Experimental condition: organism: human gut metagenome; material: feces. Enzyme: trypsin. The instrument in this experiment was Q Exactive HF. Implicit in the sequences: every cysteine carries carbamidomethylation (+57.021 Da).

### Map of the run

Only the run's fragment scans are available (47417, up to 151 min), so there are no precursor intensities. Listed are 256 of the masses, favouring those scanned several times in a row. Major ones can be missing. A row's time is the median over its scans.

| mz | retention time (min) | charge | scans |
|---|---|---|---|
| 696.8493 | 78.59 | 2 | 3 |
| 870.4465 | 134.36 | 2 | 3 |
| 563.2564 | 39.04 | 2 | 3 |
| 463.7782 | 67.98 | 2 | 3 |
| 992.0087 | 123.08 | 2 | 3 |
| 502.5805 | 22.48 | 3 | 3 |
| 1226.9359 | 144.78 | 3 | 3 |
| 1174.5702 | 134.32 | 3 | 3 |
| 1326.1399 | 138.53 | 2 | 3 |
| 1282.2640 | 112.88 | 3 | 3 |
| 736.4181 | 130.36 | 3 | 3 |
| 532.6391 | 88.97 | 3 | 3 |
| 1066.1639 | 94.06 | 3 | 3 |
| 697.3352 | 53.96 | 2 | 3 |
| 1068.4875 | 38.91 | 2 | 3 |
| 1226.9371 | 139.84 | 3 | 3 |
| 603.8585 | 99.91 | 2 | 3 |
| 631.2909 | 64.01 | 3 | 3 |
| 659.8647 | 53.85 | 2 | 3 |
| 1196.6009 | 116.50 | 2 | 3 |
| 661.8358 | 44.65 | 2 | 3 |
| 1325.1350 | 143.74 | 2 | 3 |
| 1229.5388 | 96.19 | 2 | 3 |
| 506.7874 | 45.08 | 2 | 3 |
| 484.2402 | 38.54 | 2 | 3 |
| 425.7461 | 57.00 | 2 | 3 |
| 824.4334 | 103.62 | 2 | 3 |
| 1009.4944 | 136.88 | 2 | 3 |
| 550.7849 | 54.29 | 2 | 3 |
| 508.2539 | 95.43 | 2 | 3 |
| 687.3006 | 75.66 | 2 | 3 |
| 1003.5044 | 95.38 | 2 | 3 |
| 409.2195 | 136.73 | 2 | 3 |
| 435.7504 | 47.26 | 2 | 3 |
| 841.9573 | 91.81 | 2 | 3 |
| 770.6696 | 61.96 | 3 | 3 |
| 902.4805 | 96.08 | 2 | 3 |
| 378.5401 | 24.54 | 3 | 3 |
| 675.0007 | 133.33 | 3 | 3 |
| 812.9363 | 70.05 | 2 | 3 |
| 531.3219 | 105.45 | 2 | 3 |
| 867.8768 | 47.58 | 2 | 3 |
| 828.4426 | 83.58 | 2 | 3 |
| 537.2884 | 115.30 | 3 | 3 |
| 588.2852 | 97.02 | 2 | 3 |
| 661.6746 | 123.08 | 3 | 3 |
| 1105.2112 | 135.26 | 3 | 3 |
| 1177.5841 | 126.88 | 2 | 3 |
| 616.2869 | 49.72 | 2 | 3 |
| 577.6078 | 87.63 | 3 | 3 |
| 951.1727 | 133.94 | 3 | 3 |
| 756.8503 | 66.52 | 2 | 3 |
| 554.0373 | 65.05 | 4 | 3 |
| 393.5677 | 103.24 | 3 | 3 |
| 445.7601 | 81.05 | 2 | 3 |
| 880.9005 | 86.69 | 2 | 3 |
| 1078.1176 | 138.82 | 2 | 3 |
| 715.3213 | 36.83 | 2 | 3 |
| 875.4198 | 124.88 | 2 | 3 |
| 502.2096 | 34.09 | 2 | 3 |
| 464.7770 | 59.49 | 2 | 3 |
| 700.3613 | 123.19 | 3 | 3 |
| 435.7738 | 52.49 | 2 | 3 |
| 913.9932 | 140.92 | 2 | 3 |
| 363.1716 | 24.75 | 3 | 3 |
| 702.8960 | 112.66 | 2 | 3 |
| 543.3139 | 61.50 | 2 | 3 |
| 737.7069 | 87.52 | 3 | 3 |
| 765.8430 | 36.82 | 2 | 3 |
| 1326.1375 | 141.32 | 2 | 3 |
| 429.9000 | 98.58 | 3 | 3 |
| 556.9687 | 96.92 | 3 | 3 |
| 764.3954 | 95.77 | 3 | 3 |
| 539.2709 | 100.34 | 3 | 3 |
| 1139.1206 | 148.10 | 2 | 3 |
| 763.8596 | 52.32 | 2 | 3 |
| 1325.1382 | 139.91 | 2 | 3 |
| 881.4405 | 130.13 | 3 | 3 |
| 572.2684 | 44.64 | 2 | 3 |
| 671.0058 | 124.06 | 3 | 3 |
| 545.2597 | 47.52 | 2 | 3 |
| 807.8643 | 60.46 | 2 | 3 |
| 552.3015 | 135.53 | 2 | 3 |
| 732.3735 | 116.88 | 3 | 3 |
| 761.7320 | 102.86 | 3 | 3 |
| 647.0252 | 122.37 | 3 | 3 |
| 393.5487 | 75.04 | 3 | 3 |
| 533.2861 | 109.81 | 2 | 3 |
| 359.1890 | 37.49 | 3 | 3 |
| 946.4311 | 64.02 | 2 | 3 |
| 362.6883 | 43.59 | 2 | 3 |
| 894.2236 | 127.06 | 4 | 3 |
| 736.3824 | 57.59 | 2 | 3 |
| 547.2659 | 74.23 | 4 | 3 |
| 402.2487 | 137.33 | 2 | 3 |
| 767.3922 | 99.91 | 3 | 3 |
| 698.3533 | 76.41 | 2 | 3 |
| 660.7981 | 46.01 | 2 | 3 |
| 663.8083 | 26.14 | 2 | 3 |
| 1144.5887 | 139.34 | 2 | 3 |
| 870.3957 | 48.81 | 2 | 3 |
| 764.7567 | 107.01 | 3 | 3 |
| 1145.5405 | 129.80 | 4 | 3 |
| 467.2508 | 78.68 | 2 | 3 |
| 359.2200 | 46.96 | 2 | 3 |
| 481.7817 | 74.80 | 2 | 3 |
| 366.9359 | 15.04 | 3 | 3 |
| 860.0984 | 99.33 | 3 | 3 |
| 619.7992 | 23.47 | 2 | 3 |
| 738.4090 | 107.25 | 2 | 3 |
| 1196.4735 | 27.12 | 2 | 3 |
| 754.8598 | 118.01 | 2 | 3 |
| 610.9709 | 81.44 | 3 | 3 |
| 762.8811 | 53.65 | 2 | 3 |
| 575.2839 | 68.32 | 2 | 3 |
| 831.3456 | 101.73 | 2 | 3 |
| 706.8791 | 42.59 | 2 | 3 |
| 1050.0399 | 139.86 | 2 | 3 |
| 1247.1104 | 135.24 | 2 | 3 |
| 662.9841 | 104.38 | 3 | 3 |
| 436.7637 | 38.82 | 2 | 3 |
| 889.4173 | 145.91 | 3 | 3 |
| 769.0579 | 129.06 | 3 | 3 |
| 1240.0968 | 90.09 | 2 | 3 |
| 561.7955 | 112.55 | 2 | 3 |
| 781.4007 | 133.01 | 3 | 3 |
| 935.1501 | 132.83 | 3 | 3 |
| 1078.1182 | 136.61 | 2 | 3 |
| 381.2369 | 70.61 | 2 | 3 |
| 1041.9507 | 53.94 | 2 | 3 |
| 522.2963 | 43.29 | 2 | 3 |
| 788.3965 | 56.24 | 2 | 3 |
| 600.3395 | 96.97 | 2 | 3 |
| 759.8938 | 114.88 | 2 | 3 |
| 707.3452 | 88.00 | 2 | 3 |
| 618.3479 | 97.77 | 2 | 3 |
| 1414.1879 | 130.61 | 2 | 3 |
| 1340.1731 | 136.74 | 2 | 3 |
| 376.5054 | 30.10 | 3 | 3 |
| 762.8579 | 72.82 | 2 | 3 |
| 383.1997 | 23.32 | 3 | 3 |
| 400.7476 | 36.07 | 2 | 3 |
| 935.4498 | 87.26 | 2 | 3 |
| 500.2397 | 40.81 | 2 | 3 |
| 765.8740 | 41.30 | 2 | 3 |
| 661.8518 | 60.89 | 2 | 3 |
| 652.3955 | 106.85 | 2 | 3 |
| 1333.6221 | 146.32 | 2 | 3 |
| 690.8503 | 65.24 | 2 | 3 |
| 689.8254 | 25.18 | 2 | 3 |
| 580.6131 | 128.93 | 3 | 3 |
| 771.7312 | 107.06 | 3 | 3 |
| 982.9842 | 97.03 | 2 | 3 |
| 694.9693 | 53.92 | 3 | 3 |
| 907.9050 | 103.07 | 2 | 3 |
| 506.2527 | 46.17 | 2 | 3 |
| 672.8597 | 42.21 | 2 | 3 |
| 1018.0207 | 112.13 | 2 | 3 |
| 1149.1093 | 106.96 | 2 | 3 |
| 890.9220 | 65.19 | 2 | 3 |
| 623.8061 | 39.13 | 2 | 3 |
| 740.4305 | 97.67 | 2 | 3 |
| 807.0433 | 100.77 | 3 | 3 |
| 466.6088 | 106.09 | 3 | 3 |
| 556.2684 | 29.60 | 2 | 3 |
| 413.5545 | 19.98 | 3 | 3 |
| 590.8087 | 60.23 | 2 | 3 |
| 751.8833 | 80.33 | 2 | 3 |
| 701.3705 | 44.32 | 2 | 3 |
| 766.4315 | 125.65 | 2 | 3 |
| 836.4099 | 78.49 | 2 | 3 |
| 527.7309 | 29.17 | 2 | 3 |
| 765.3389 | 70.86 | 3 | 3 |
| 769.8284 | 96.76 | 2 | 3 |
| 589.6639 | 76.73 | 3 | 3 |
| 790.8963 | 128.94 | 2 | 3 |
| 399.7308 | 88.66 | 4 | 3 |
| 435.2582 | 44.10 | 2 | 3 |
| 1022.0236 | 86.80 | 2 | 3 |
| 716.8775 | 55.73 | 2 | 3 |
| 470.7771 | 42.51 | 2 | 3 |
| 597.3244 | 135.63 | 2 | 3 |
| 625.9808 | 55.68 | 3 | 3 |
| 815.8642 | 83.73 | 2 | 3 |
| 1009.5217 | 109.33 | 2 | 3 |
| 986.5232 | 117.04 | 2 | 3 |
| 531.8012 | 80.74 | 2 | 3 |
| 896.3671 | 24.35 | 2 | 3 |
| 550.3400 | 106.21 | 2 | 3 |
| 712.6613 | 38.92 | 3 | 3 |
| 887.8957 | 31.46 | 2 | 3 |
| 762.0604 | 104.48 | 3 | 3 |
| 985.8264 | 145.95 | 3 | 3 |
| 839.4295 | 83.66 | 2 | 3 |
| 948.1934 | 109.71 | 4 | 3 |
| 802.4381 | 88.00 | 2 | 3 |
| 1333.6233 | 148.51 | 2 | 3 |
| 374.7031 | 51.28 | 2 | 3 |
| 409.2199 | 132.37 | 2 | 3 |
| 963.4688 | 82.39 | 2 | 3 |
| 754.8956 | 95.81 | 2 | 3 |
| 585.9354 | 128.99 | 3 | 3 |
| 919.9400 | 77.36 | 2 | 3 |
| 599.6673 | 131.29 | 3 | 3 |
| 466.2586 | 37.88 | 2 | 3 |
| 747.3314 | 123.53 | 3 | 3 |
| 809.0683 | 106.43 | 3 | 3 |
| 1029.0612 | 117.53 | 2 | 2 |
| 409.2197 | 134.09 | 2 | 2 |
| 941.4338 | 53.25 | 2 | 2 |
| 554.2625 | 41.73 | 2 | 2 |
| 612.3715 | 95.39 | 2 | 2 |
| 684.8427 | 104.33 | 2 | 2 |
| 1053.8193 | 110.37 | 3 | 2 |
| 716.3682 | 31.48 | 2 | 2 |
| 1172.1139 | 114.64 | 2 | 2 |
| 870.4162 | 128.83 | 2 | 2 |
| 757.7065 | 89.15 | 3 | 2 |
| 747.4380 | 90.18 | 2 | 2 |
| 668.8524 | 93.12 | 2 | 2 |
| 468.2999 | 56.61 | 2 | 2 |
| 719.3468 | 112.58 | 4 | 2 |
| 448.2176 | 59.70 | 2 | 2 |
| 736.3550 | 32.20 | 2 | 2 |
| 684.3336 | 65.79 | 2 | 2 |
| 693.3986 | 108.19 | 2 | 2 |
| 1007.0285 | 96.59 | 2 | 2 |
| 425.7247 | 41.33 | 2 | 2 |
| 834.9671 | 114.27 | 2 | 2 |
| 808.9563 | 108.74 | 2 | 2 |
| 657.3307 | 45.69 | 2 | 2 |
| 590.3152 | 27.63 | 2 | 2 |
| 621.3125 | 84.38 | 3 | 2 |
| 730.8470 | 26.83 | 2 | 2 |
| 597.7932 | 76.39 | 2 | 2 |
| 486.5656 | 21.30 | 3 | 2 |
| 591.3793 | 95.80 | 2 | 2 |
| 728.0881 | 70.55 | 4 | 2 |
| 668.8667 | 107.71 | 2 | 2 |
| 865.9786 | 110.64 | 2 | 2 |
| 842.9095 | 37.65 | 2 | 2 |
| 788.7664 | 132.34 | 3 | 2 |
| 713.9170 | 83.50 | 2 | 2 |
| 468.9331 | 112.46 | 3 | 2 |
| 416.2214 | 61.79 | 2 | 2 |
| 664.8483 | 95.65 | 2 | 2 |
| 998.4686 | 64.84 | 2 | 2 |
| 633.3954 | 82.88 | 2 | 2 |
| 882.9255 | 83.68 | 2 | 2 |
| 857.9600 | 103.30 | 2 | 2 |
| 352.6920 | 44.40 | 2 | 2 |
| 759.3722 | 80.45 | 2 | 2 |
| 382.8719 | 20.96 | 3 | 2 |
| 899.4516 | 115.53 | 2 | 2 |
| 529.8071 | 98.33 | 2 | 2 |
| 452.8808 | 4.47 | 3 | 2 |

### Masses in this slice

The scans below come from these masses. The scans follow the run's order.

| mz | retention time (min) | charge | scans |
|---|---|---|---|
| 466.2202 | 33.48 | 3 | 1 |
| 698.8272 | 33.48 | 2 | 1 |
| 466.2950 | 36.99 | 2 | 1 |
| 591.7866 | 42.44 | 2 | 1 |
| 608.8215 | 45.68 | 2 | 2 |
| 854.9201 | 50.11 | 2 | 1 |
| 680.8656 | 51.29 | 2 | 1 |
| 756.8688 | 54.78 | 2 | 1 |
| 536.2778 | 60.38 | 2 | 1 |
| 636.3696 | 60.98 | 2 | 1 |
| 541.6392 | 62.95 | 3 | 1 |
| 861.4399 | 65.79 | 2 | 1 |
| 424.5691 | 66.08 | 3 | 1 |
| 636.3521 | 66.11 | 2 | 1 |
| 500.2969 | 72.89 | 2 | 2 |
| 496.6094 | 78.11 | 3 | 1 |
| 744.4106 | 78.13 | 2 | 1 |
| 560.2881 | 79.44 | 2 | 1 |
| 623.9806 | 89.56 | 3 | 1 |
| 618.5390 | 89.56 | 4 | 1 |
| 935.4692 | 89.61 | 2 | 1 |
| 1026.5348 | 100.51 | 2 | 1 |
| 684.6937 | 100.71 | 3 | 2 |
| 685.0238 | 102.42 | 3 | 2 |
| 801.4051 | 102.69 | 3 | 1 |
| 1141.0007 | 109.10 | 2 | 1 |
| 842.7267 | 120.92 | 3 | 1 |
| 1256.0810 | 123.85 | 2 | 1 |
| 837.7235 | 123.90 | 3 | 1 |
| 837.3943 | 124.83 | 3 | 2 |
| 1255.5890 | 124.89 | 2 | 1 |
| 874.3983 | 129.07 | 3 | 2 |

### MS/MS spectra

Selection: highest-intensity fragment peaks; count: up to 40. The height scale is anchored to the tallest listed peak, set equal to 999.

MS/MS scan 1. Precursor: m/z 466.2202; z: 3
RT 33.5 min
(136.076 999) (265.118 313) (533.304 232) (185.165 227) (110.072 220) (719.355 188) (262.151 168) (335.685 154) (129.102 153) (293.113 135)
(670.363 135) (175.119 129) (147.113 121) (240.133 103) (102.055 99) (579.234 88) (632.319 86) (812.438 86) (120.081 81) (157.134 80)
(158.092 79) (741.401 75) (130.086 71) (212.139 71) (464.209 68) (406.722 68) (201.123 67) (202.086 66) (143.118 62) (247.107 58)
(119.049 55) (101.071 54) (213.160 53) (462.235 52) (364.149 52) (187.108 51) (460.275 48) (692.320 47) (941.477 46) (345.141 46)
Best candidate: YEYEAAHGTVTR 0.99
Assignments: Imm-Y at 136.076, a2 at 265.118, y5 at 533.304, Imm-H at 110.072, y6++ at 335.685, b2 at 293.113, y6 at 670.363, y1 at 175.119, Imm-E at 102.055, y8 at 812.438, y1-NH3 at 158.092, y7 at 741.401, y8++ at 406.722, int. TV at 201.123, y9-H2O++ at 462.235, int. YEA at 364.149, y9 at 941.477

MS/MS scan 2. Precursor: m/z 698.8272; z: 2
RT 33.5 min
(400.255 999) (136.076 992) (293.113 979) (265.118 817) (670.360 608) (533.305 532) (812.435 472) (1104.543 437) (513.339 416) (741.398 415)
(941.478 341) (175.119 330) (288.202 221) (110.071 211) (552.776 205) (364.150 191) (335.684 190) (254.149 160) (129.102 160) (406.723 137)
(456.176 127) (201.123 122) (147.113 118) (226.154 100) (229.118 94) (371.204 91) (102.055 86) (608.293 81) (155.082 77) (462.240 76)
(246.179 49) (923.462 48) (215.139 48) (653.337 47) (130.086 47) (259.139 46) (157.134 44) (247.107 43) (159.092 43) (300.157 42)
Same neutral mass as scan 1, at another charge and at about the same time. The peaks in common include scan 1's y1, y5, y6, y6++, y7, y8, y8++ and y9.
Best candidate: YEYEAAHGTVTR 0.99
Assignments: Imm-Y at 136.076, b2 at 293.113, a2 at 265.118, y6 at 670.360, y5 at 533.305, y8 at 812.435, y10 at 1104.543, y7 at 741.398, y9 at 941.478, y1 at 175.119, Imm-H at 110.071, y10++ at 552.776, int. YEA at 364.150, y6++ at 335.684, y8++ at 406.723, b3 at 456.176, int. TV at 201.123, y7++ at 371.204, Imm-E at 102.055, y11-H2O++ at 608.293, y9-H2O++ at 462.240, y9-H2O at 923.462, y6-NH3 at 653.337, y2-NH3 at 259.139

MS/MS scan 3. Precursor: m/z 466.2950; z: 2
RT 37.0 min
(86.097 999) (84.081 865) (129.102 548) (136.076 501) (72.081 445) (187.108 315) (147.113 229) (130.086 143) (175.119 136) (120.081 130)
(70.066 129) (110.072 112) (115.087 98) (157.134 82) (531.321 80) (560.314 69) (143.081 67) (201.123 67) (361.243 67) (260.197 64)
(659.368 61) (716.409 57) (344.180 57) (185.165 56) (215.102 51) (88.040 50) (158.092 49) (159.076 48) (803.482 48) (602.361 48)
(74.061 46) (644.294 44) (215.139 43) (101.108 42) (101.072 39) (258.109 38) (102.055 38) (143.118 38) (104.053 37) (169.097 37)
Best candidate: KTELVTLK 0.60
Assignments: Imm-L/I at 86.097, Imm-K-NH3 at 84.081, y1-H2O at 129.102, Imm-V at 72.081, y1 at 147.113, y1-NH3 at 130.086, y3 at 361.243, y2 at 260.197, int. TEL at 344.180, y7 at 803.482, Imm-T at 74.061, a1 at 101.108, Imm-E at 102.055

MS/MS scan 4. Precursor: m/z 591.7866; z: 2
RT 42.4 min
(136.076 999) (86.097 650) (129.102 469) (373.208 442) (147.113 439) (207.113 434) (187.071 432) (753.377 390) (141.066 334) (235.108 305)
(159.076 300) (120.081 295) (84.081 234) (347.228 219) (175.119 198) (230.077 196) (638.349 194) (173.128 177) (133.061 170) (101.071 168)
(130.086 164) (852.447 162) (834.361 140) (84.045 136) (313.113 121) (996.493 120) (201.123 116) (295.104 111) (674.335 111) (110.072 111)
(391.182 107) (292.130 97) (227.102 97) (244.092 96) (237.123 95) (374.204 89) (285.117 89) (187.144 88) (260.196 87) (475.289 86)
Best candidate: ADGSVDYQSLK 0.99
Assignments: Imm-Y at 136.076, Imm-L/I at 86.097, y1-H2O at 129.102, y1 at 147.113, b2 at 187.071, y6 at 753.377, a2 at 159.076, Imm-K-NH3 at 84.081, y3 at 347.228, y5 at 638.349, int. SL-CO at 173.128, Imm-Q at 101.071, y1-NH3 at 130.086, y7 at 852.447, Imm-Q-NH3 at 84.045, b4-H2O at 313.113, y9 at 996.493, int. SL at 201.123, int. YQ at 292.130, b3 at 244.092, y2 at 260.196, y4 at 475.289

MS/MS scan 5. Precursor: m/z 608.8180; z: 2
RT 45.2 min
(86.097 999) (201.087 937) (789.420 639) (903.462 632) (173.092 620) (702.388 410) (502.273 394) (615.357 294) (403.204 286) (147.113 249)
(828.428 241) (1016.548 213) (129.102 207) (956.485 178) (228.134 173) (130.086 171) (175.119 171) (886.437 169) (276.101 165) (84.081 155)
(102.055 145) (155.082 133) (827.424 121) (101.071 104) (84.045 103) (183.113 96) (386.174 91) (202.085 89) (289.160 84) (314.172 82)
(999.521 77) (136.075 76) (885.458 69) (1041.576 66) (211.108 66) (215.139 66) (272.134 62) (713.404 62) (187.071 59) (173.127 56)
Best candidate: AELNSSLVNNR 0.99
Assignments: Imm-L/I at 86.097, b2 at 201.087, y7 at 789.420, y8 at 903.462, a2 at 173.092, y6 at 702.388, y4 at 502.273, y5 at 615.357, y3 at 403.204, y9 at 1016.548, int. LN at 228.134, y1 at 175.119, y8-NH3 at 886.437, Imm-E at 102.055, Imm-E-H2O at 84.045, y3-NH3 at 386.174, y2 at 289.160, b3 at 314.172, y9-NH3 at 999.521, y8-H2O at 885.458, y2-NH3 at 272.134

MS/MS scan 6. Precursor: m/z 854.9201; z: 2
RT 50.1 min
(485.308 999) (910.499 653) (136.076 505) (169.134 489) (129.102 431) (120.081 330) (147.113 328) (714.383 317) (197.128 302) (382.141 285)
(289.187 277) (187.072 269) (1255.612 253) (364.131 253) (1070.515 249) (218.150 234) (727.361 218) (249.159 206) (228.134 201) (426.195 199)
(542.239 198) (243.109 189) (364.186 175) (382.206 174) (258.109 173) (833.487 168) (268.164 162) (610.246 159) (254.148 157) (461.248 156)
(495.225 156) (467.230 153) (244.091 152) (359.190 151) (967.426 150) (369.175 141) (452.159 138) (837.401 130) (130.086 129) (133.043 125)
Best candidate: GEAPVGQCPVGGDPVAAK 0.99
Assignments: y5 at 485.308, y10 at 910.499, y1-H2O at 129.102, y1 at 147.113, y8 at 714.383, y3 at 289.187, b2 at 187.072, y13 at 1255.612, y2 at 218.150, int. PVGQC at 542.239, int. PVGQ at 382.206, b3 at 258.109, int. APV at 268.164, int. PVG at 254.148, int. GDPV at 369.175, y1-NH3 at 130.086, Imm-C(cam) at 133.043

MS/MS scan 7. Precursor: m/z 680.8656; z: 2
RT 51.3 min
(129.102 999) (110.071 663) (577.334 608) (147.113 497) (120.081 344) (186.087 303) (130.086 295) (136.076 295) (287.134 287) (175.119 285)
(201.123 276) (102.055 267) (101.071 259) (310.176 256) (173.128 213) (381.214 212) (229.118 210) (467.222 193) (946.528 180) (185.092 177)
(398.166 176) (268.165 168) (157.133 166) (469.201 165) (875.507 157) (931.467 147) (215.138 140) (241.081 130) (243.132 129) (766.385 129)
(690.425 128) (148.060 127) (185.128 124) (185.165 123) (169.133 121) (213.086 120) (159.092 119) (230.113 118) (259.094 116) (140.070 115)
Best candidate: QTGQAGQLPVAYK 0.99
Assignments: y1-H2O at 129.102, y5 at 577.334, y1 at 147.113, int. GQ at 186.087, y1-NH3 at 130.086, Imm-Y at 136.076, b3 at 287.134, a1 at 101.071, y2 at 310.176, y3 at 381.214, y9 at 946.528, b4-NH3 at 398.166, int. PVA at 268.165, b5-NH3 at 469.201, y8 at 875.507, b8-H2O at 766.385, b2-NH3 at 213.086, b2 at 230.113

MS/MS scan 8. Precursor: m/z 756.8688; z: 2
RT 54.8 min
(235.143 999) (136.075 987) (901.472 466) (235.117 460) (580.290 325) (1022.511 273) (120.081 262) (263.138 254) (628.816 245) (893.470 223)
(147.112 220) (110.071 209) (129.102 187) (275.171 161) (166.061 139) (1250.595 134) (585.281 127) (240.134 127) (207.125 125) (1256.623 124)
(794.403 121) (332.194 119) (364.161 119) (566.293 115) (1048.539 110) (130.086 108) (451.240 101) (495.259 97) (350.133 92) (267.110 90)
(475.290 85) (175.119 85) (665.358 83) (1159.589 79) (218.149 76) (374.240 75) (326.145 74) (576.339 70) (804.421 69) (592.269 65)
Best candidate: YVSDFPNNTTVGAK 0.99
Assignments: a2 at 235.143, Imm-Y at 136.075, y9 at 901.472, Imm-F at 120.081, b2 at 263.138, y1 at 147.112, y1-H2O at 129.102, y3 at 275.171, y12 at 1250.595, y10 at 1048.539, y1-NH3 at 130.086, y9++ at 451.240, int. SDF at 350.133, y5 at 475.290, y2 at 218.149, y4 at 374.240, int. PNN at 326.145, y6 at 576.339, y8 at 804.421
Probable second peptide in the scan: GTVPHEVEVAYGGAK (2+), giving y4 at 332.194, y5 at 495.259, y6 at 566.293, y7 at 665.358, y8 at 794.403, y9 at 893.470, y10 at 1022.511, y12 at 1256.623

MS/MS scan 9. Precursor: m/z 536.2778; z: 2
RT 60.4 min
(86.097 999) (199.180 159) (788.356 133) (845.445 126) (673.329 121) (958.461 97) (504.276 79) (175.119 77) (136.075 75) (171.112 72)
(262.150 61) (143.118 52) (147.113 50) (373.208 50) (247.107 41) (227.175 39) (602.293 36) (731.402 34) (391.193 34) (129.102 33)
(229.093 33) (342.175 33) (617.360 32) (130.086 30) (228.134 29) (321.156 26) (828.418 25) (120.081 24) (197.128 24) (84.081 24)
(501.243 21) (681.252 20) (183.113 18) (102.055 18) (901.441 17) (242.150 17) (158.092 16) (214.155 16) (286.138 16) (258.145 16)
Best candidate: IGIDATYYR 0.99
Assignments: Imm-L/I at 86.097, y6 at 788.356, y5 at 673.329, y8 at 958.461, y1 at 175.119, Imm-Y at 136.075, b2 at 171.112, a2 at 143.118, y4 at 602.293, y2-NH3 at 321.156, y3 at 501.243, y7 at 901.441, y1-NH3 at 158.092, int. GID at 286.138

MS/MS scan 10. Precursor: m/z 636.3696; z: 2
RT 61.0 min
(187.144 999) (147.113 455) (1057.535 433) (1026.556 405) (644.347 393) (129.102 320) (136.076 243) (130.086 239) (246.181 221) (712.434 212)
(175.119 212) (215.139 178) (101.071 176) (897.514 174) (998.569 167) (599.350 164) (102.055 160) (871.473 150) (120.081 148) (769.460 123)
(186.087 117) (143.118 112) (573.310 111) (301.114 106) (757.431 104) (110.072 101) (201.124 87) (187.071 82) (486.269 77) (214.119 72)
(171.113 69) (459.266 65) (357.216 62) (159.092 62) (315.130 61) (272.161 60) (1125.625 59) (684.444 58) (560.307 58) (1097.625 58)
Best candidate: RLSELLGQEVK 0.99
Assignments: y1 at 147.113, b9 at 1026.556, y1-H2O at 129.102, y1-NH3 at 130.086, y2 at 246.181, b6 at 712.434, Imm-Q at 101.071, b8 at 897.514, a9 at 998.569, b5 at 599.350, Imm-E at 102.055, b7 at 769.460, b4 at 486.269, y3-H2O at 357.216, int. GQE at 315.130, b10 at 1125.625, a6 at 684.444, y5 at 560.307, y10-H2O at 1097.625

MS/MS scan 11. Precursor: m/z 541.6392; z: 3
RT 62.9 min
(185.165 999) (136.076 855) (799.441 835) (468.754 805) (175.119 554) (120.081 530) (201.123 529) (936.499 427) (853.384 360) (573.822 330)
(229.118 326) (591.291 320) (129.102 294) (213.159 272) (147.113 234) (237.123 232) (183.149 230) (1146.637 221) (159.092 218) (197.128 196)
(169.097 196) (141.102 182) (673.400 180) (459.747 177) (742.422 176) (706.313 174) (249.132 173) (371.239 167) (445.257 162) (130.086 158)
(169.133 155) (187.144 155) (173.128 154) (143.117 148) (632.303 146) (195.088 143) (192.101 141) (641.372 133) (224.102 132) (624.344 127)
Best candidate: IVYTPLHGTGNVPVR 0.99
Assignments: a2 at 185.165, Imm-Y at 136.076, y8 at 799.441, y9++ at 468.754, y1 at 175.119, y9 at 936.499, y11++ at 573.822, b2 at 213.159, y11 at 1146.637, int. VP at 197.128, y9-H2O++ at 459.747, y7 at 742.422, y3 at 371.239, int. VP-CO at 169.133, int. HG at 195.088, y6 at 641.372, y12++ at 624.344

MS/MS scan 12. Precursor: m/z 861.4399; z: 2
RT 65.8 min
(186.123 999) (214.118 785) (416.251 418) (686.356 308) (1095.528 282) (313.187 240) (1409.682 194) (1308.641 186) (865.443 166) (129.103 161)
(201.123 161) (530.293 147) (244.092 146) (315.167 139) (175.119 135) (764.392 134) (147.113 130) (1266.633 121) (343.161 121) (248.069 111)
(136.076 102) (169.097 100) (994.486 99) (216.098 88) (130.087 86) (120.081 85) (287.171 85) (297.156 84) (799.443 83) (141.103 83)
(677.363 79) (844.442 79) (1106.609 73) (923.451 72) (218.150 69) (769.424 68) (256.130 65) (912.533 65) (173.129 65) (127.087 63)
Best candidate: ENVICGHLIPAGTGQR 0.99
Assignments: y7 at 686.356, b2 at 244.092, a3 at 315.167, y1 at 175.119, y12 at 1266.633, b3 at 343.161, a2 at 216.098, y8 at 799.443, y11 at 1106.609, b8 at 923.451, y9 at 912.533

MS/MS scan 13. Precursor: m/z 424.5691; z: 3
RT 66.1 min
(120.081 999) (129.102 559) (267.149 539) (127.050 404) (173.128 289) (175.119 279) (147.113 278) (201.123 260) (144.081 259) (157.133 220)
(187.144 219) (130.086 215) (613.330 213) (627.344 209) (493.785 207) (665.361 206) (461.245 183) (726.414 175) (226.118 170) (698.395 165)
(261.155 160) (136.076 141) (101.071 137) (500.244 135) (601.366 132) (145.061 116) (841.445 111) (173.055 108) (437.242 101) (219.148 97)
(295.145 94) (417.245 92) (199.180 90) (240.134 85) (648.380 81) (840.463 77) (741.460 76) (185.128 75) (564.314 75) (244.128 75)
Best candidate: GDILDRDILNK 0.99
Assignments: y1-H2O at 129.102, y1 at 147.113, y1-NH3 at 130.086, y8++ at 493.785, y2 at 261.155, a2 at 145.061, b2 at 173.055, y7++ at 437.242, y2-NH3 at 244.128

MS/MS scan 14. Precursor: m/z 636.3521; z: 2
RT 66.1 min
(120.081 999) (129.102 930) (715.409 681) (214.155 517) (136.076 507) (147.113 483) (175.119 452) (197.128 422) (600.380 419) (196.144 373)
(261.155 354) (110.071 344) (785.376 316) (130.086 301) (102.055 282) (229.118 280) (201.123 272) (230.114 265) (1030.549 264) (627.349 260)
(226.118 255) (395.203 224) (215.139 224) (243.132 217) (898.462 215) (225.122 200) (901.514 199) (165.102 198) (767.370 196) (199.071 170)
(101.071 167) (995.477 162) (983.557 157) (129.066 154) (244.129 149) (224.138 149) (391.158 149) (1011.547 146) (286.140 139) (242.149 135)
Best candidate: GDILDRDILNK 0.98
Assignments: y1-H2O at 129.102, y1 at 147.113, y2 at 261.155, b7 at 785.376, y1-NH3 at 130.086, precursor-H2O++ at 627.349, b8 at 898.462, b7-H2O at 767.370, a9 at 983.557, y2-NH3 at 244.129, b9 at 1011.547, b3 at 286.140

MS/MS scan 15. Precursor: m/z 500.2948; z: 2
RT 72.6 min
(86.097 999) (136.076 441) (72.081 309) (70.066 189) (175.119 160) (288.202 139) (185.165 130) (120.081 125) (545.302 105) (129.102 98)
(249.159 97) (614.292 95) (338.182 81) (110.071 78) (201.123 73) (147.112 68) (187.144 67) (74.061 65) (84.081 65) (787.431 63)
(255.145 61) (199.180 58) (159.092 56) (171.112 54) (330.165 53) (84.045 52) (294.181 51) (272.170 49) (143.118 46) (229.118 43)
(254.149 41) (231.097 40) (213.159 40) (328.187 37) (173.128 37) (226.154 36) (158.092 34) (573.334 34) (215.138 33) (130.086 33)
Best candidate: VLDVAVDIR 0.75; or VLDVAVDLR 0.25
Leucine and isoleucine cannot be told apart here.
Assignments (top candidate): Imm-L/I at 86.097, Imm-V at 72.081, y1 at 175.119, y2 at 288.202, a2 at 185.165, int. LD-CO at 201.123, y7 at 787.431, int. VA at 171.112, int. VA-CO at 143.118, int. LD at 229.118, b2 at 213.159, b3 at 328.187, y1-NH3 at 158.092, y5 at 573.334

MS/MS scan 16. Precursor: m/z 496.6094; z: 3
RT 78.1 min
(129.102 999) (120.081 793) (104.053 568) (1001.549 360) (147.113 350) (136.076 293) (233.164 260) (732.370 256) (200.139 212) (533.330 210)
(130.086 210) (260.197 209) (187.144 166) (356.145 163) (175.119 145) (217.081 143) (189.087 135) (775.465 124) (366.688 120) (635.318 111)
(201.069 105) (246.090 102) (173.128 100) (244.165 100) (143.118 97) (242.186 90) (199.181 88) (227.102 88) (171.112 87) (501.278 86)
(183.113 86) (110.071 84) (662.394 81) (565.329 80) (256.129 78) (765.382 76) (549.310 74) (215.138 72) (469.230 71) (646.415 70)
Best candidate: MNLKPEEISSVIK 0.99
Assignments: y1-H2O at 129.102, Imm-M at 104.053, y9 at 1001.549, y1 at 147.113, y5 at 533.330, y1-NH3 at 130.086, y2 at 260.197, int. PEE at 356.145, b2 at 246.090, y2-H2O at 242.186, y9++ at 501.278, y10++ at 565.329, y4-NH3++ at 215.138, int. PEEI at 469.230, y6 at 646.415

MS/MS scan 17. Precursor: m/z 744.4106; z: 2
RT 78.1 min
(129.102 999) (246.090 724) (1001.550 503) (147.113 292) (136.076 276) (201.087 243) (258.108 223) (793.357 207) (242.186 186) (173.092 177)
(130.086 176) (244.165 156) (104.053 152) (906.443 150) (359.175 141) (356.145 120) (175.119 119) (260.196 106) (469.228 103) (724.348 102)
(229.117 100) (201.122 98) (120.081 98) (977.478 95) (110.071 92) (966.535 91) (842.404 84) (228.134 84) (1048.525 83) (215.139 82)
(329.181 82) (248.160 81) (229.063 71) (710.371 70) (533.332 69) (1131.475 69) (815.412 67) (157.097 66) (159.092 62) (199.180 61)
The same neutral mass as scan 16, at another charge and at about the same time. Shared peaks include scan 16's b2, y1, y2, y5 and y9.
Best candidate: MNLKPEEISSVIK 0.99
Assignments: y1-H2O at 129.102, b2 at 246.090, y9 at 1001.550, y1 at 147.113, y2-H2O at 242.186, y1-NH3 at 130.086, Imm-M at 104.053, b3 at 359.175, int. PEE at 356.145, y2 at 260.196, int. PEEI at 469.228, b7 at 842.404, b2-NH3 at 229.063, y5 at 533.332

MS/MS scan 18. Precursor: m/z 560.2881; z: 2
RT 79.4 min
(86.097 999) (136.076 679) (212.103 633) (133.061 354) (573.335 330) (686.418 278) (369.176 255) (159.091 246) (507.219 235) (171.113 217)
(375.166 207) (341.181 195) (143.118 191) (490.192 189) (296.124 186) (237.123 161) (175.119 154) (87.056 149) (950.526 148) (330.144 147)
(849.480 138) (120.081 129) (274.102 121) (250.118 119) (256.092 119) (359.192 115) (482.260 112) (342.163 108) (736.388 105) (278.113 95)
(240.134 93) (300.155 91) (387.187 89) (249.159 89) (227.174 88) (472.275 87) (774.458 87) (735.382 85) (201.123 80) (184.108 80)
Best candidate: EGSLLLPNYN 0.99
Assignments: Imm-L/I at 86.097, Imm-Y at 136.076, int. PN at 212.103, y1 at 133.061, b4-H2O at 369.176, y4 at 507.219, int. PNY at 375.166, y4-NH3 at 490.192, y2 at 296.124, Imm-N at 87.056, b3 at 274.102, b3-H2O at 256.092, a4 at 359.192, b5-H2O at 482.260, y2-H2O at 278.113, b4 at 387.187, int. LL at 227.174, int. SL at 201.123, int. PN-CO at 184.108

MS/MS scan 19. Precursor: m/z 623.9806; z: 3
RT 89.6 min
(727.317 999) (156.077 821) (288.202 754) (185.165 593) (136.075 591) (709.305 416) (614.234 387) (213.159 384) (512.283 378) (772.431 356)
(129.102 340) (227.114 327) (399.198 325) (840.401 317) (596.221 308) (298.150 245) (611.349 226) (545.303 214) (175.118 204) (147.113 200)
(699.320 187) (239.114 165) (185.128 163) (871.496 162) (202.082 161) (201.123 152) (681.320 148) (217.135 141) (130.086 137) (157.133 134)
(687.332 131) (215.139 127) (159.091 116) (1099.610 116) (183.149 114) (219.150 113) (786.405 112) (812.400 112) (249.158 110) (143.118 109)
Best candidate: HTCGGTLIASNFVLTAAH 0.99
Assignments: b7 at 727.317, y1 at 156.077, int. VL-CO at 185.165, b7-H2O at 709.305, b6 at 614.234, int. VL at 213.159, y5 at 512.283, y2 at 227.114, y4 at 399.198, b8 at 840.401, b6-H2O at 596.221, y3 at 298.150, y6 at 611.349, a7 at 699.320, b2 at 239.114, int. IA at 185.128, int. SN at 202.082, int. IA-CO at 157.133, int. TL at 215.139

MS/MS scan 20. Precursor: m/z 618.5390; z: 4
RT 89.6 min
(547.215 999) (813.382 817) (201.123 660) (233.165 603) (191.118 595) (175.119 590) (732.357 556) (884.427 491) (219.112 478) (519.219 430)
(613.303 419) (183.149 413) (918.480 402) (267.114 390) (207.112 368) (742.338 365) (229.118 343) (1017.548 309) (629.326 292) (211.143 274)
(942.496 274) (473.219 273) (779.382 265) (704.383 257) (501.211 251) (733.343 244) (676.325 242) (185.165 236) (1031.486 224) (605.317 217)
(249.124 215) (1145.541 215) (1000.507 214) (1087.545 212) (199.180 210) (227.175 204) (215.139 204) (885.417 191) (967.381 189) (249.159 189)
Best candidate: LFEEEHPDMVVNFAAESHVDR 0.90
Assignments: y7 at 813.382, a2 at 233.165, y1 at 175.119, y8 at 884.427, y5 at 613.303, y6 at 742.338, y9 at 1031.486, y10 at 1145.541

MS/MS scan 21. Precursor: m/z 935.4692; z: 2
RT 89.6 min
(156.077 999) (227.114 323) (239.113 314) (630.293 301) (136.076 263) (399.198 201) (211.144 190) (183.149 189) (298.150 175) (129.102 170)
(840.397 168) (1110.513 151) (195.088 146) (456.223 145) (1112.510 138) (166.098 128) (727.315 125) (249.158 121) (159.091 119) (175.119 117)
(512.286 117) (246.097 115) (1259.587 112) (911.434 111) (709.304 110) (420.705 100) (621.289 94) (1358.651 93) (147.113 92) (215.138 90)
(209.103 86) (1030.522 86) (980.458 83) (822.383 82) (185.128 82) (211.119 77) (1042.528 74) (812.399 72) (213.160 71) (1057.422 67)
Same neutral mass as scan 19, at another charge and at about the same time. The peaks in common include scan 19's b2, b7, b8, y1, y2, y3, y4 and y5.
Best candidate: HTCGGTLIASNFVLTAAH 0.99
Assignments: y1 at 156.077, y2 at 227.114, b2 at 239.113, b12++ at 630.293, y4 at 399.198, y3 at 298.150, b8 at 840.397, b9++ at 456.223, b11 at 1112.510, b7 at 727.315, y5 at 512.286, b12 at 1259.587, b9 at 911.434, b7-H2O at 709.304, b12-H2O++ at 621.289, b13 at 1358.651, int. TL at 215.138, y2-H2O at 209.103, y10 at 1030.522, b10-H2O at 980.458, b8-H2O at 822.383, int. IA at 185.128, a2 at 211.119, int. VL at 213.160

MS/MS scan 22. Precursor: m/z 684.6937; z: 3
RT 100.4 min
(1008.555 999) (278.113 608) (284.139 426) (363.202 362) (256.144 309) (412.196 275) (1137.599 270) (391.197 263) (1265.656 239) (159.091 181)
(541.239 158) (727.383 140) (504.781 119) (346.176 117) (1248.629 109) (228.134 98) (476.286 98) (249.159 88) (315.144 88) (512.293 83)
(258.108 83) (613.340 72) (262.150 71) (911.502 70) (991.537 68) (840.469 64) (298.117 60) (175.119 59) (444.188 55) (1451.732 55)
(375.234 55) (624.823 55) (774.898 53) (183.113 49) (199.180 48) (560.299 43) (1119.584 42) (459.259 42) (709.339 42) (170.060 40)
Best candidate: GGYILPWQEPALNTHLSR 0.99
Assignments: y9 at 1008.555, b3 at 278.113, int. PW at 284.139, a4 at 363.202, int. PW-CO at 256.144, int. PWQ at 412.196, y10 at 1137.599, b4 at 391.197, y11 at 1265.656, Imm-W at 159.091, int. PWQE at 541.239, y6 at 727.383, y9++ at 504.781, y11-NH3 at 1248.629, int. LN at 228.134, int. WQ at 315.144, y4 at 512.293, int. QE at 258.108, y5 at 613.340, y2 at 262.150, y8 at 911.502, y9-NH3 at 991.537, y7 at 840.469, y1 at 175.119, int. WQE at 444.188, y12 at 1451.732, y3 at 375.234, y11-NH3++ at 624.823, y13++ at 774.898, y10-H2O++ at 560.299, y10-H2O at 1119.584

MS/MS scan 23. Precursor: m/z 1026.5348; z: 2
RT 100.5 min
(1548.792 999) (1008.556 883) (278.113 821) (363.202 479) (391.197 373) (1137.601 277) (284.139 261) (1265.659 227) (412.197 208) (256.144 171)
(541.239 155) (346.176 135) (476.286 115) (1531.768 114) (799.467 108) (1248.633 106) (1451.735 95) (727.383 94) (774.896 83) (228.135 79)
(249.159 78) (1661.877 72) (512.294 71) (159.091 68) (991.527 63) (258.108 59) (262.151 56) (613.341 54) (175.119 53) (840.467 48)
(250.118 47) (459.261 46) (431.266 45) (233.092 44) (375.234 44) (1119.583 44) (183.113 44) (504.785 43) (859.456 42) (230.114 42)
Same neutral mass as scan 22, in a different charge state and at about the same time. Shared peaks include that scan's y6, y7, y9, y9++, y10, y11, y12 and y13++.
Best candidate: GGYILPWQEPALNTHLSR 0.99
Assignments: y13 at 1548.792, y9 at 1008.556, b3 at 278.113, a4 at 363.202, b4 at 391.197, y10 at 1137.601, int. PW at 284.139, y11 at 1265.659, int. PWQ at 412.197, int. PW-CO at 256.144, int. PWQE at 541.239, y13-NH3 at 1531.768, y11-NH3 at 1248.633, y12 at 1451.735, y6 at 727.383, y13++ at 774.896, int. LN at 228.135, y14 at 1661.877, y4 at 512.294, Imm-W at 159.091, y9-NH3 at 991.527, int. QE at 258.108, y2 at 262.151, y5 at 613.341, y1 at 175.119, y7 at 840.467, a3 at 250.118, y3 at 375.234, y10-H2O at 1119.583, y9++ at 504.785, int. QE-CO at 230.114

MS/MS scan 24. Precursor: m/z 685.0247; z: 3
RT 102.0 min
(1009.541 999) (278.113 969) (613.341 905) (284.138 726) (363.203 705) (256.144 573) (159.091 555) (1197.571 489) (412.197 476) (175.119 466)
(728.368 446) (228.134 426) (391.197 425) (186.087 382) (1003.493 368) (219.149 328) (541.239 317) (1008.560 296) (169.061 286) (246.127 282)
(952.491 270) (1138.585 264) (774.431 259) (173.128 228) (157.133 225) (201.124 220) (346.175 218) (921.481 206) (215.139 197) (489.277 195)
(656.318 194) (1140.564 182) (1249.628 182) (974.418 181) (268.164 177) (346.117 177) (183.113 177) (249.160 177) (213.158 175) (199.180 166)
Compared with scan 22, the neutral mass is about 0.99 Da heavier. The peaks in common include that scan's b3, b4, y1 and y5. Shifted by that mass: scan 22's y6 to 728.368, y9 to 1009.541, y10 to 1138.585.
Best candidate: GGYILPWQEPALN[+0.9840]THLSR 0.90
Assignments: y9 at 1009.541, b3 at 278.113, y5 at 613.341, a4 at 363.203, Imm-W at 159.091, int. PWQ at 412.197, y1 at 175.119, y6 at 728.368, b4 at 391.197, int. PWQE at 541.239, y10 at 1138.585

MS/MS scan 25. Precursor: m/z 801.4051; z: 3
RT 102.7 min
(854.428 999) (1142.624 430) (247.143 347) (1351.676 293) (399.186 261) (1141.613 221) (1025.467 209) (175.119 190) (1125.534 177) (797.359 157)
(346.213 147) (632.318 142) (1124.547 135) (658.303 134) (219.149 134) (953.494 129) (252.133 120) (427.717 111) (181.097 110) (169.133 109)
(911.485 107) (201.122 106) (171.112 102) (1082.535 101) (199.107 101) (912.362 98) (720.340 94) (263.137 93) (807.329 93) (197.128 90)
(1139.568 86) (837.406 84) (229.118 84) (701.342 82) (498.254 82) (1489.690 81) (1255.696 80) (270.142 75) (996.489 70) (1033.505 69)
Best candidate: KADGSLEPLPMHVIDTGMGFER isolated at M+2 0.85
Assignments: y7++ at 399.186, y9 at 1025.467, y1 at 175.119, y7 at 797.359, y10 at 1124.547, b9 at 911.485, b11 at 1139.568, b7 at 701.342, y13 at 1489.690

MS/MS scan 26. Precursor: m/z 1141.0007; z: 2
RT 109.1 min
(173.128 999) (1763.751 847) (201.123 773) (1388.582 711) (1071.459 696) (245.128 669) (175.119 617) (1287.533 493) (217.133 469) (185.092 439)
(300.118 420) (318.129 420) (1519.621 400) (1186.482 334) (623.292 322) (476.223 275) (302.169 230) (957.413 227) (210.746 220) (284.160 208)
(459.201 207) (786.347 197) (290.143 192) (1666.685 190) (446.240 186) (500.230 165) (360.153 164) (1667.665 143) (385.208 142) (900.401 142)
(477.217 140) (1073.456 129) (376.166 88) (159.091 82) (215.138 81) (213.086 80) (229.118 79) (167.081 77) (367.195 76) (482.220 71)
Best candidate: SITTDPFMTTDNGNYFWDR 0.99
Assignments: a2 at 173.128, y14 at 1763.751, b2 at 201.123, y11 at 1388.582, y8 at 1071.459, int. PF at 245.128, y1 at 175.119, y10 at 1287.533, int. PF-CO at 217.133, int. DP-CO at 185.092, int. TTD-H2O at 300.118, int. TTD at 318.129, y12 at 1519.621, y9 at 1186.482, y4 at 623.292, y3 at 476.223, b3 at 302.169, y7 at 957.413, b3-H2O at 284.160, y3-NH3 at 459.201, y5 at 786.347, y2 at 290.143, y13 at 1666.685, b5-H2O at 500.230, int. DPF at 360.153, b4-H2O at 385.208, y6 at 900.401, int. PFMT at 477.217, int. PFM at 376.166, Imm-W at 159.091, int. IT at 215.138, int. DP at 213.086

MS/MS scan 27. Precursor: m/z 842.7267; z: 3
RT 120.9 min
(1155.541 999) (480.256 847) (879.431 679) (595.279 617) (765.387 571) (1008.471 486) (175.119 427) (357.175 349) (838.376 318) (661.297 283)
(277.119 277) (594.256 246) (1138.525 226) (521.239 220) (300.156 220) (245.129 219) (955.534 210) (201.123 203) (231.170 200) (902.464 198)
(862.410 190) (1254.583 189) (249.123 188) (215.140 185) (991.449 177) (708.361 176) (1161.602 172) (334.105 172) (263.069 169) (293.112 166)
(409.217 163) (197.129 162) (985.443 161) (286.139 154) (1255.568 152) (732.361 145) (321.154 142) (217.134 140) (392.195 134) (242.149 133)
Best candidate: IADM[+15.9949]FPFFEGTVFENGIDAAYR 0.99
Assignments: y10 at 1155.541, y4 at 480.256, y8 at 879.431, y5 at 595.279, y7 at 765.387, y9 at 1008.471, y1 at 175.119, int. GIDA at 357.175, b7 at 838.376, int. FE at 277.119, b5 at 594.256, y10-NH3 at 1138.525, int. PFFE at 521.239, b3 at 300.156, int. FP at 245.129, int. TV at 201.123, y8-NH3 at 862.410, int. FE-CO at 249.123, y9-NH3 at 991.449, y6 at 708.361, int. ADM[+15.9949] at 334.105, int. DM[+15.9949] at 263.069, y3 at 409.217, b8 at 985.443, int. GID at 286.139, y2-NH3 at 321.154, int. FP-CO at 217.134, y3-NH3 at 392.195

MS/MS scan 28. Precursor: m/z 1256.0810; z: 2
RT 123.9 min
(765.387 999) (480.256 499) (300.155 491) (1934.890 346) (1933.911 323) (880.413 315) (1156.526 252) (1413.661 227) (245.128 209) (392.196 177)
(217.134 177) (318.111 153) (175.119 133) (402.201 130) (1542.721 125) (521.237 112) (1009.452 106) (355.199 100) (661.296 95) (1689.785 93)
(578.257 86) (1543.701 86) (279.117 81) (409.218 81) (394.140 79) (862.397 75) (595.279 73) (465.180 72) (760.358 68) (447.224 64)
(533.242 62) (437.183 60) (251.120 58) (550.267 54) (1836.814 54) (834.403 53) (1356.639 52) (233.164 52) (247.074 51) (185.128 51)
Compared with scan 27, the neutral mass is about 15.01 Da lighter. Shared peaks include scan 27's b3, y1, y3, y4, y5 and y7.
Best candidate: IADMFPFFEGTVFEN[+0.9840]GIDAAYR 0.98
Assignments: y7 at 765.387, y4 at 480.256, b3 at 300.155, y8 at 880.413, y10 at 1156.526, y13 at 1413.661, int. FP at 245.128, y3-NH3 at 392.196, int. FP-CO at 217.134, int. ADM at 318.111, y1 at 175.119, int. PFFE at 521.237, y9 at 1009.452, y15 at 1689.785, b5 at 578.257, int. MF at 279.117, y3 at 409.218, int. DMF at 394.140, y8-H2O at 862.397, y5 at 595.279, int. ADMF at 465.180, int. MF-CO at 251.120, a5 at 550.267, y12 at 1356.639, int. DM at 247.074, b2 at 185.128

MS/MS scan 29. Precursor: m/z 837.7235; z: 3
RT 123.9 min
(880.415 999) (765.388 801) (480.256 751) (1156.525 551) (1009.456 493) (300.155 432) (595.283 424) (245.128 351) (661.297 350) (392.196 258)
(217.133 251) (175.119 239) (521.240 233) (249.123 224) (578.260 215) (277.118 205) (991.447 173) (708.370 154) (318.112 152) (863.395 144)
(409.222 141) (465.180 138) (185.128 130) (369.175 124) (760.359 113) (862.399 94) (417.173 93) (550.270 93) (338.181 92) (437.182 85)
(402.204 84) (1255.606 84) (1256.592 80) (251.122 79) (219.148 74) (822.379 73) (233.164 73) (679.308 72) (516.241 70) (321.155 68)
The same neutral mass as scan 28, in a different charge state and at about the same time. Recurring here: that scan's y1, y3, y4, y5, y7, y8, y9 and y10.
Best candidate: IADMFPFFEGTVFEN[+0.9840]GIDAAYR 0.99
Assignments: y8 at 880.415, y7 at 765.388, y4 at 480.256, y10 at 1156.525, y9 at 1009.456, b3 at 300.155, y5 at 595.283, int. FP at 245.128, y3-NH3 at 392.196, int. FP-CO at 217.133, y1 at 175.119, int. PFFE at 521.240, int. FE-CO at 249.123, b5 at 578.260, int. FE at 277.118, y9-H2O at 991.447, y6 at 708.370, int. ADM at 318.112, y8-NH3 at 863.395, y3 at 409.222, int. ADMF at 465.180, b2 at 185.128, y8-H2O at 862.399, a5 at 550.270, y2 at 338.181, b7 at 822.379, int. PFFEGT at 679.308, y2-NH3 at 321.155

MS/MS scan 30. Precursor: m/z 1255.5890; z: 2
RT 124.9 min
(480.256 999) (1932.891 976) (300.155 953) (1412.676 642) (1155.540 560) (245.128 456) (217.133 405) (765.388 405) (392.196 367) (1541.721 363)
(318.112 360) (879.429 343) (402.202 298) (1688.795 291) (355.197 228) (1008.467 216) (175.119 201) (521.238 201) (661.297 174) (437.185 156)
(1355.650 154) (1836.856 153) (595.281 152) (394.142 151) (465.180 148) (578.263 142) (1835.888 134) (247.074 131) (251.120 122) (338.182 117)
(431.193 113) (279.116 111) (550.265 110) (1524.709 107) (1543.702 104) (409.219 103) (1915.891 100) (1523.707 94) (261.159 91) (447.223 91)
Compared with scan 28, this peptide measures about 0.98 Da lighter. The peaks in common include that scan's b3, b5, y1, y3, y4, y5 and y7. Shifted by that mass: that scan's y8 to 879.429, y9 to 1008.467, y13 to 1412.676, y15 to 1688.795.
Best candidate: IADMFPFFEGTVFENGIDAAYR 0.99
Assignments: y4 at 480.256, y17 at 1932.891, b3 at 300.155, y13 at 1412.676, int. FP at 245.128, int. FP-CO at 217.133, y7 at 765.388, y3-NH3 at 392.196, y14 at 1541.721, int. ADM at 318.112, y8 at 879.429, y15 at 1688.795, y9 at 1008.467, y1 at 175.119, int. PFFE at 521.238, y5 at 595.281, int. DMF at 394.142, int. ADMF at 465.180, b5 at 578.263, int. DM at 247.074, int. MF-CO at 251.120, y2 at 338.182, b4 at 431.193, int. MF at 279.116, a5 at 550.265, y14-NH3 at 1524.709, y3 at 409.219, b17 at 1915.891, y14-H2O at 1523.707

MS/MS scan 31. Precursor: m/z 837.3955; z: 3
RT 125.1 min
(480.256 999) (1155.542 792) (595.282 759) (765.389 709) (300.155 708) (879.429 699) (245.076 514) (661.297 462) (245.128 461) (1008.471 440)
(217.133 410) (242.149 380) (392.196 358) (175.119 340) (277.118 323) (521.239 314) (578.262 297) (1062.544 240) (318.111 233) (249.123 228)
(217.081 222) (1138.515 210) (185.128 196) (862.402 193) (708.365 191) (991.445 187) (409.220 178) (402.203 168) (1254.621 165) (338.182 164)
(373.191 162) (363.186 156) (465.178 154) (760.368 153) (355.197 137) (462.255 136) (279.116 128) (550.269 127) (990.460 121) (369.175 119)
Same neutral mass as scan 30, in a different charge state and at about the same time. Shared peaks include that scan's y1, y2, y3, y4, y5, y7, y8 and y9.
Best candidate: IADMFPFFEGTVFENGIDAAYR 0.99
Assignments: y4 at 480.256, y10 at 1155.542, y5 at 595.282, y7 at 765.389, b3 at 300.155, y8 at 879.429, int. FP at 245.128, y9 at 1008.471, int. FP-CO at 217.133, y3-NH3 at 392.196, y1 at 175.119, int. FE at 277.118, int. PFFE at 521.239, b5 at 578.262, int. ADM at 318.111, int. FE-CO at 249.123, y10-NH3 at 1138.515, b2 at 185.128, y8-NH3 at 862.402, y6 at 708.365, y9-NH3 at 991.445, y3 at 409.220, y11 at 1254.621, y2 at 338.182, int. ADMF at 465.178, int. MF at 279.116, a5 at 550.269, y9-H2O at 990.460

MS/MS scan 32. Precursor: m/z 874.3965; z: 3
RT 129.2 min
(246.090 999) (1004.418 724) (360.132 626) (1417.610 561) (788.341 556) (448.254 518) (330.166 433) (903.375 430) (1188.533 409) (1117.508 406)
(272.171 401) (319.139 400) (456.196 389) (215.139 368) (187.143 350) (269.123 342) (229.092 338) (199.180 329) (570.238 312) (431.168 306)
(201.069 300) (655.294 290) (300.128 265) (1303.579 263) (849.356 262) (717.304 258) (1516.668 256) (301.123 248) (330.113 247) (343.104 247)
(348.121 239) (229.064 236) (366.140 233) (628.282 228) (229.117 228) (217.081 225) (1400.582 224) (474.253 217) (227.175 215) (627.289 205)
Best candidate: MNNATIIDTMVNDALTDAFNHYH 0.99
Assignments: b2 at 246.090, y8 at 1004.418, b3 at 360.132, y12 at 1417.610, y6 at 788.341, int. IDT at 330.166, y7 at 903.375, y10 at 1188.533, y9 at 1117.508, y2 at 319.139, y3 at 456.196, int. TI at 215.139, int. TI-CO at 187.143, int. NN at 229.092, int. II-CO at 199.180, y4 at 570.238, b4 at 431.168, int. NNA at 300.128, y11 at 1303.579, y5 at 717.304, y13 at 1516.668, b3-NH3 at 343.104, int. DTM at 348.121, b2-NH3 at 229.064, b6-NH3 at 628.282, int. ID at 229.117, int. DT at 217.081, y12-NH3 at 1400.582, int. II at 227.175, b6-H2O at 627.289

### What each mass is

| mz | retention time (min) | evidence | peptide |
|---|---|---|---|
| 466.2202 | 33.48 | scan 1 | YEYEAAHGTVTR |
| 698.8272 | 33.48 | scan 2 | YEYEAAHGTVTR |
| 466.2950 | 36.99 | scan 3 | KTELVTLK (uncertain) |
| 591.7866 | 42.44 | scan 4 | ADGSVDYQSLK |
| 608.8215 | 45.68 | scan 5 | AELNSSLVNNR |
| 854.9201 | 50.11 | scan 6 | GEAPVGQCPVGGDPVAAK |
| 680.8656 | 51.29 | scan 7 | QTGQAGQLPVAYK |
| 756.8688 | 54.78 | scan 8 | YVSDFPNNTTVGAK |
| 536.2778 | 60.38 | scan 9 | IGIDATYYR |
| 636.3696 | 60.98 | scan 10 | RLSELLGQEVK |
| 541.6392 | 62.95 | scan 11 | IVYTPLHGTGNVPVR |
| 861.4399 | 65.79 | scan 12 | ENVICGHLIPAGTGQR |
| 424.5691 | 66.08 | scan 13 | GDILDRDILNK |
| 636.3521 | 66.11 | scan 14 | GDILDRDILNK |
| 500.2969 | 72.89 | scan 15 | VLDVAVDIR (I or L uncertain) |
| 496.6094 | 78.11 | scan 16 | MNLKPEEISSVIK |
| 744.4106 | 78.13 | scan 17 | MNLKPEEISSVIK |
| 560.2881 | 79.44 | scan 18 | EGSLLLPNYN |
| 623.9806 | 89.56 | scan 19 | HTCGGTLIASNFVLTAAH |
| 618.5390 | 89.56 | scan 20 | LFEEEHPDMVVNFAAESHVDR |
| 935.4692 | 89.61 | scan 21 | HTCGGTLIASNFVLTAAH |
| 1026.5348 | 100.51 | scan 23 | GGYILPWQEPALNTHLSR |
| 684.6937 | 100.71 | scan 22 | GGYILPWQEPALNTHLSR |
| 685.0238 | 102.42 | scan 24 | GGYILPWQEPALN[+0.9840]THLSR |
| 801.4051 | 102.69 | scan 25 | KADGSLEPLPMHVIDTGMGFER isolated at M+2 |
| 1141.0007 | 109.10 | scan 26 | SITTDPFMTTDNGNYFWDR |
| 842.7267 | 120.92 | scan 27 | IADM[+15.9949]FPFFEGTVFENGIDAAYR |
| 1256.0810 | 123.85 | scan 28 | IADMFPFFEGTVFEN[+0.9840]GIDAAYR |
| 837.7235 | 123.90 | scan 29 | IADMFPFFEGTVFEN[+0.9840]GIDAAYR |
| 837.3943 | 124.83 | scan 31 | IADMFPFFEGTVFENGIDAAYR |
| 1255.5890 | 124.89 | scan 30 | IADMFPFFEGTVFENGIDAAYR |
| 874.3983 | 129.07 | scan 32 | MNNATIIDTMVNDALTDAFNHYH |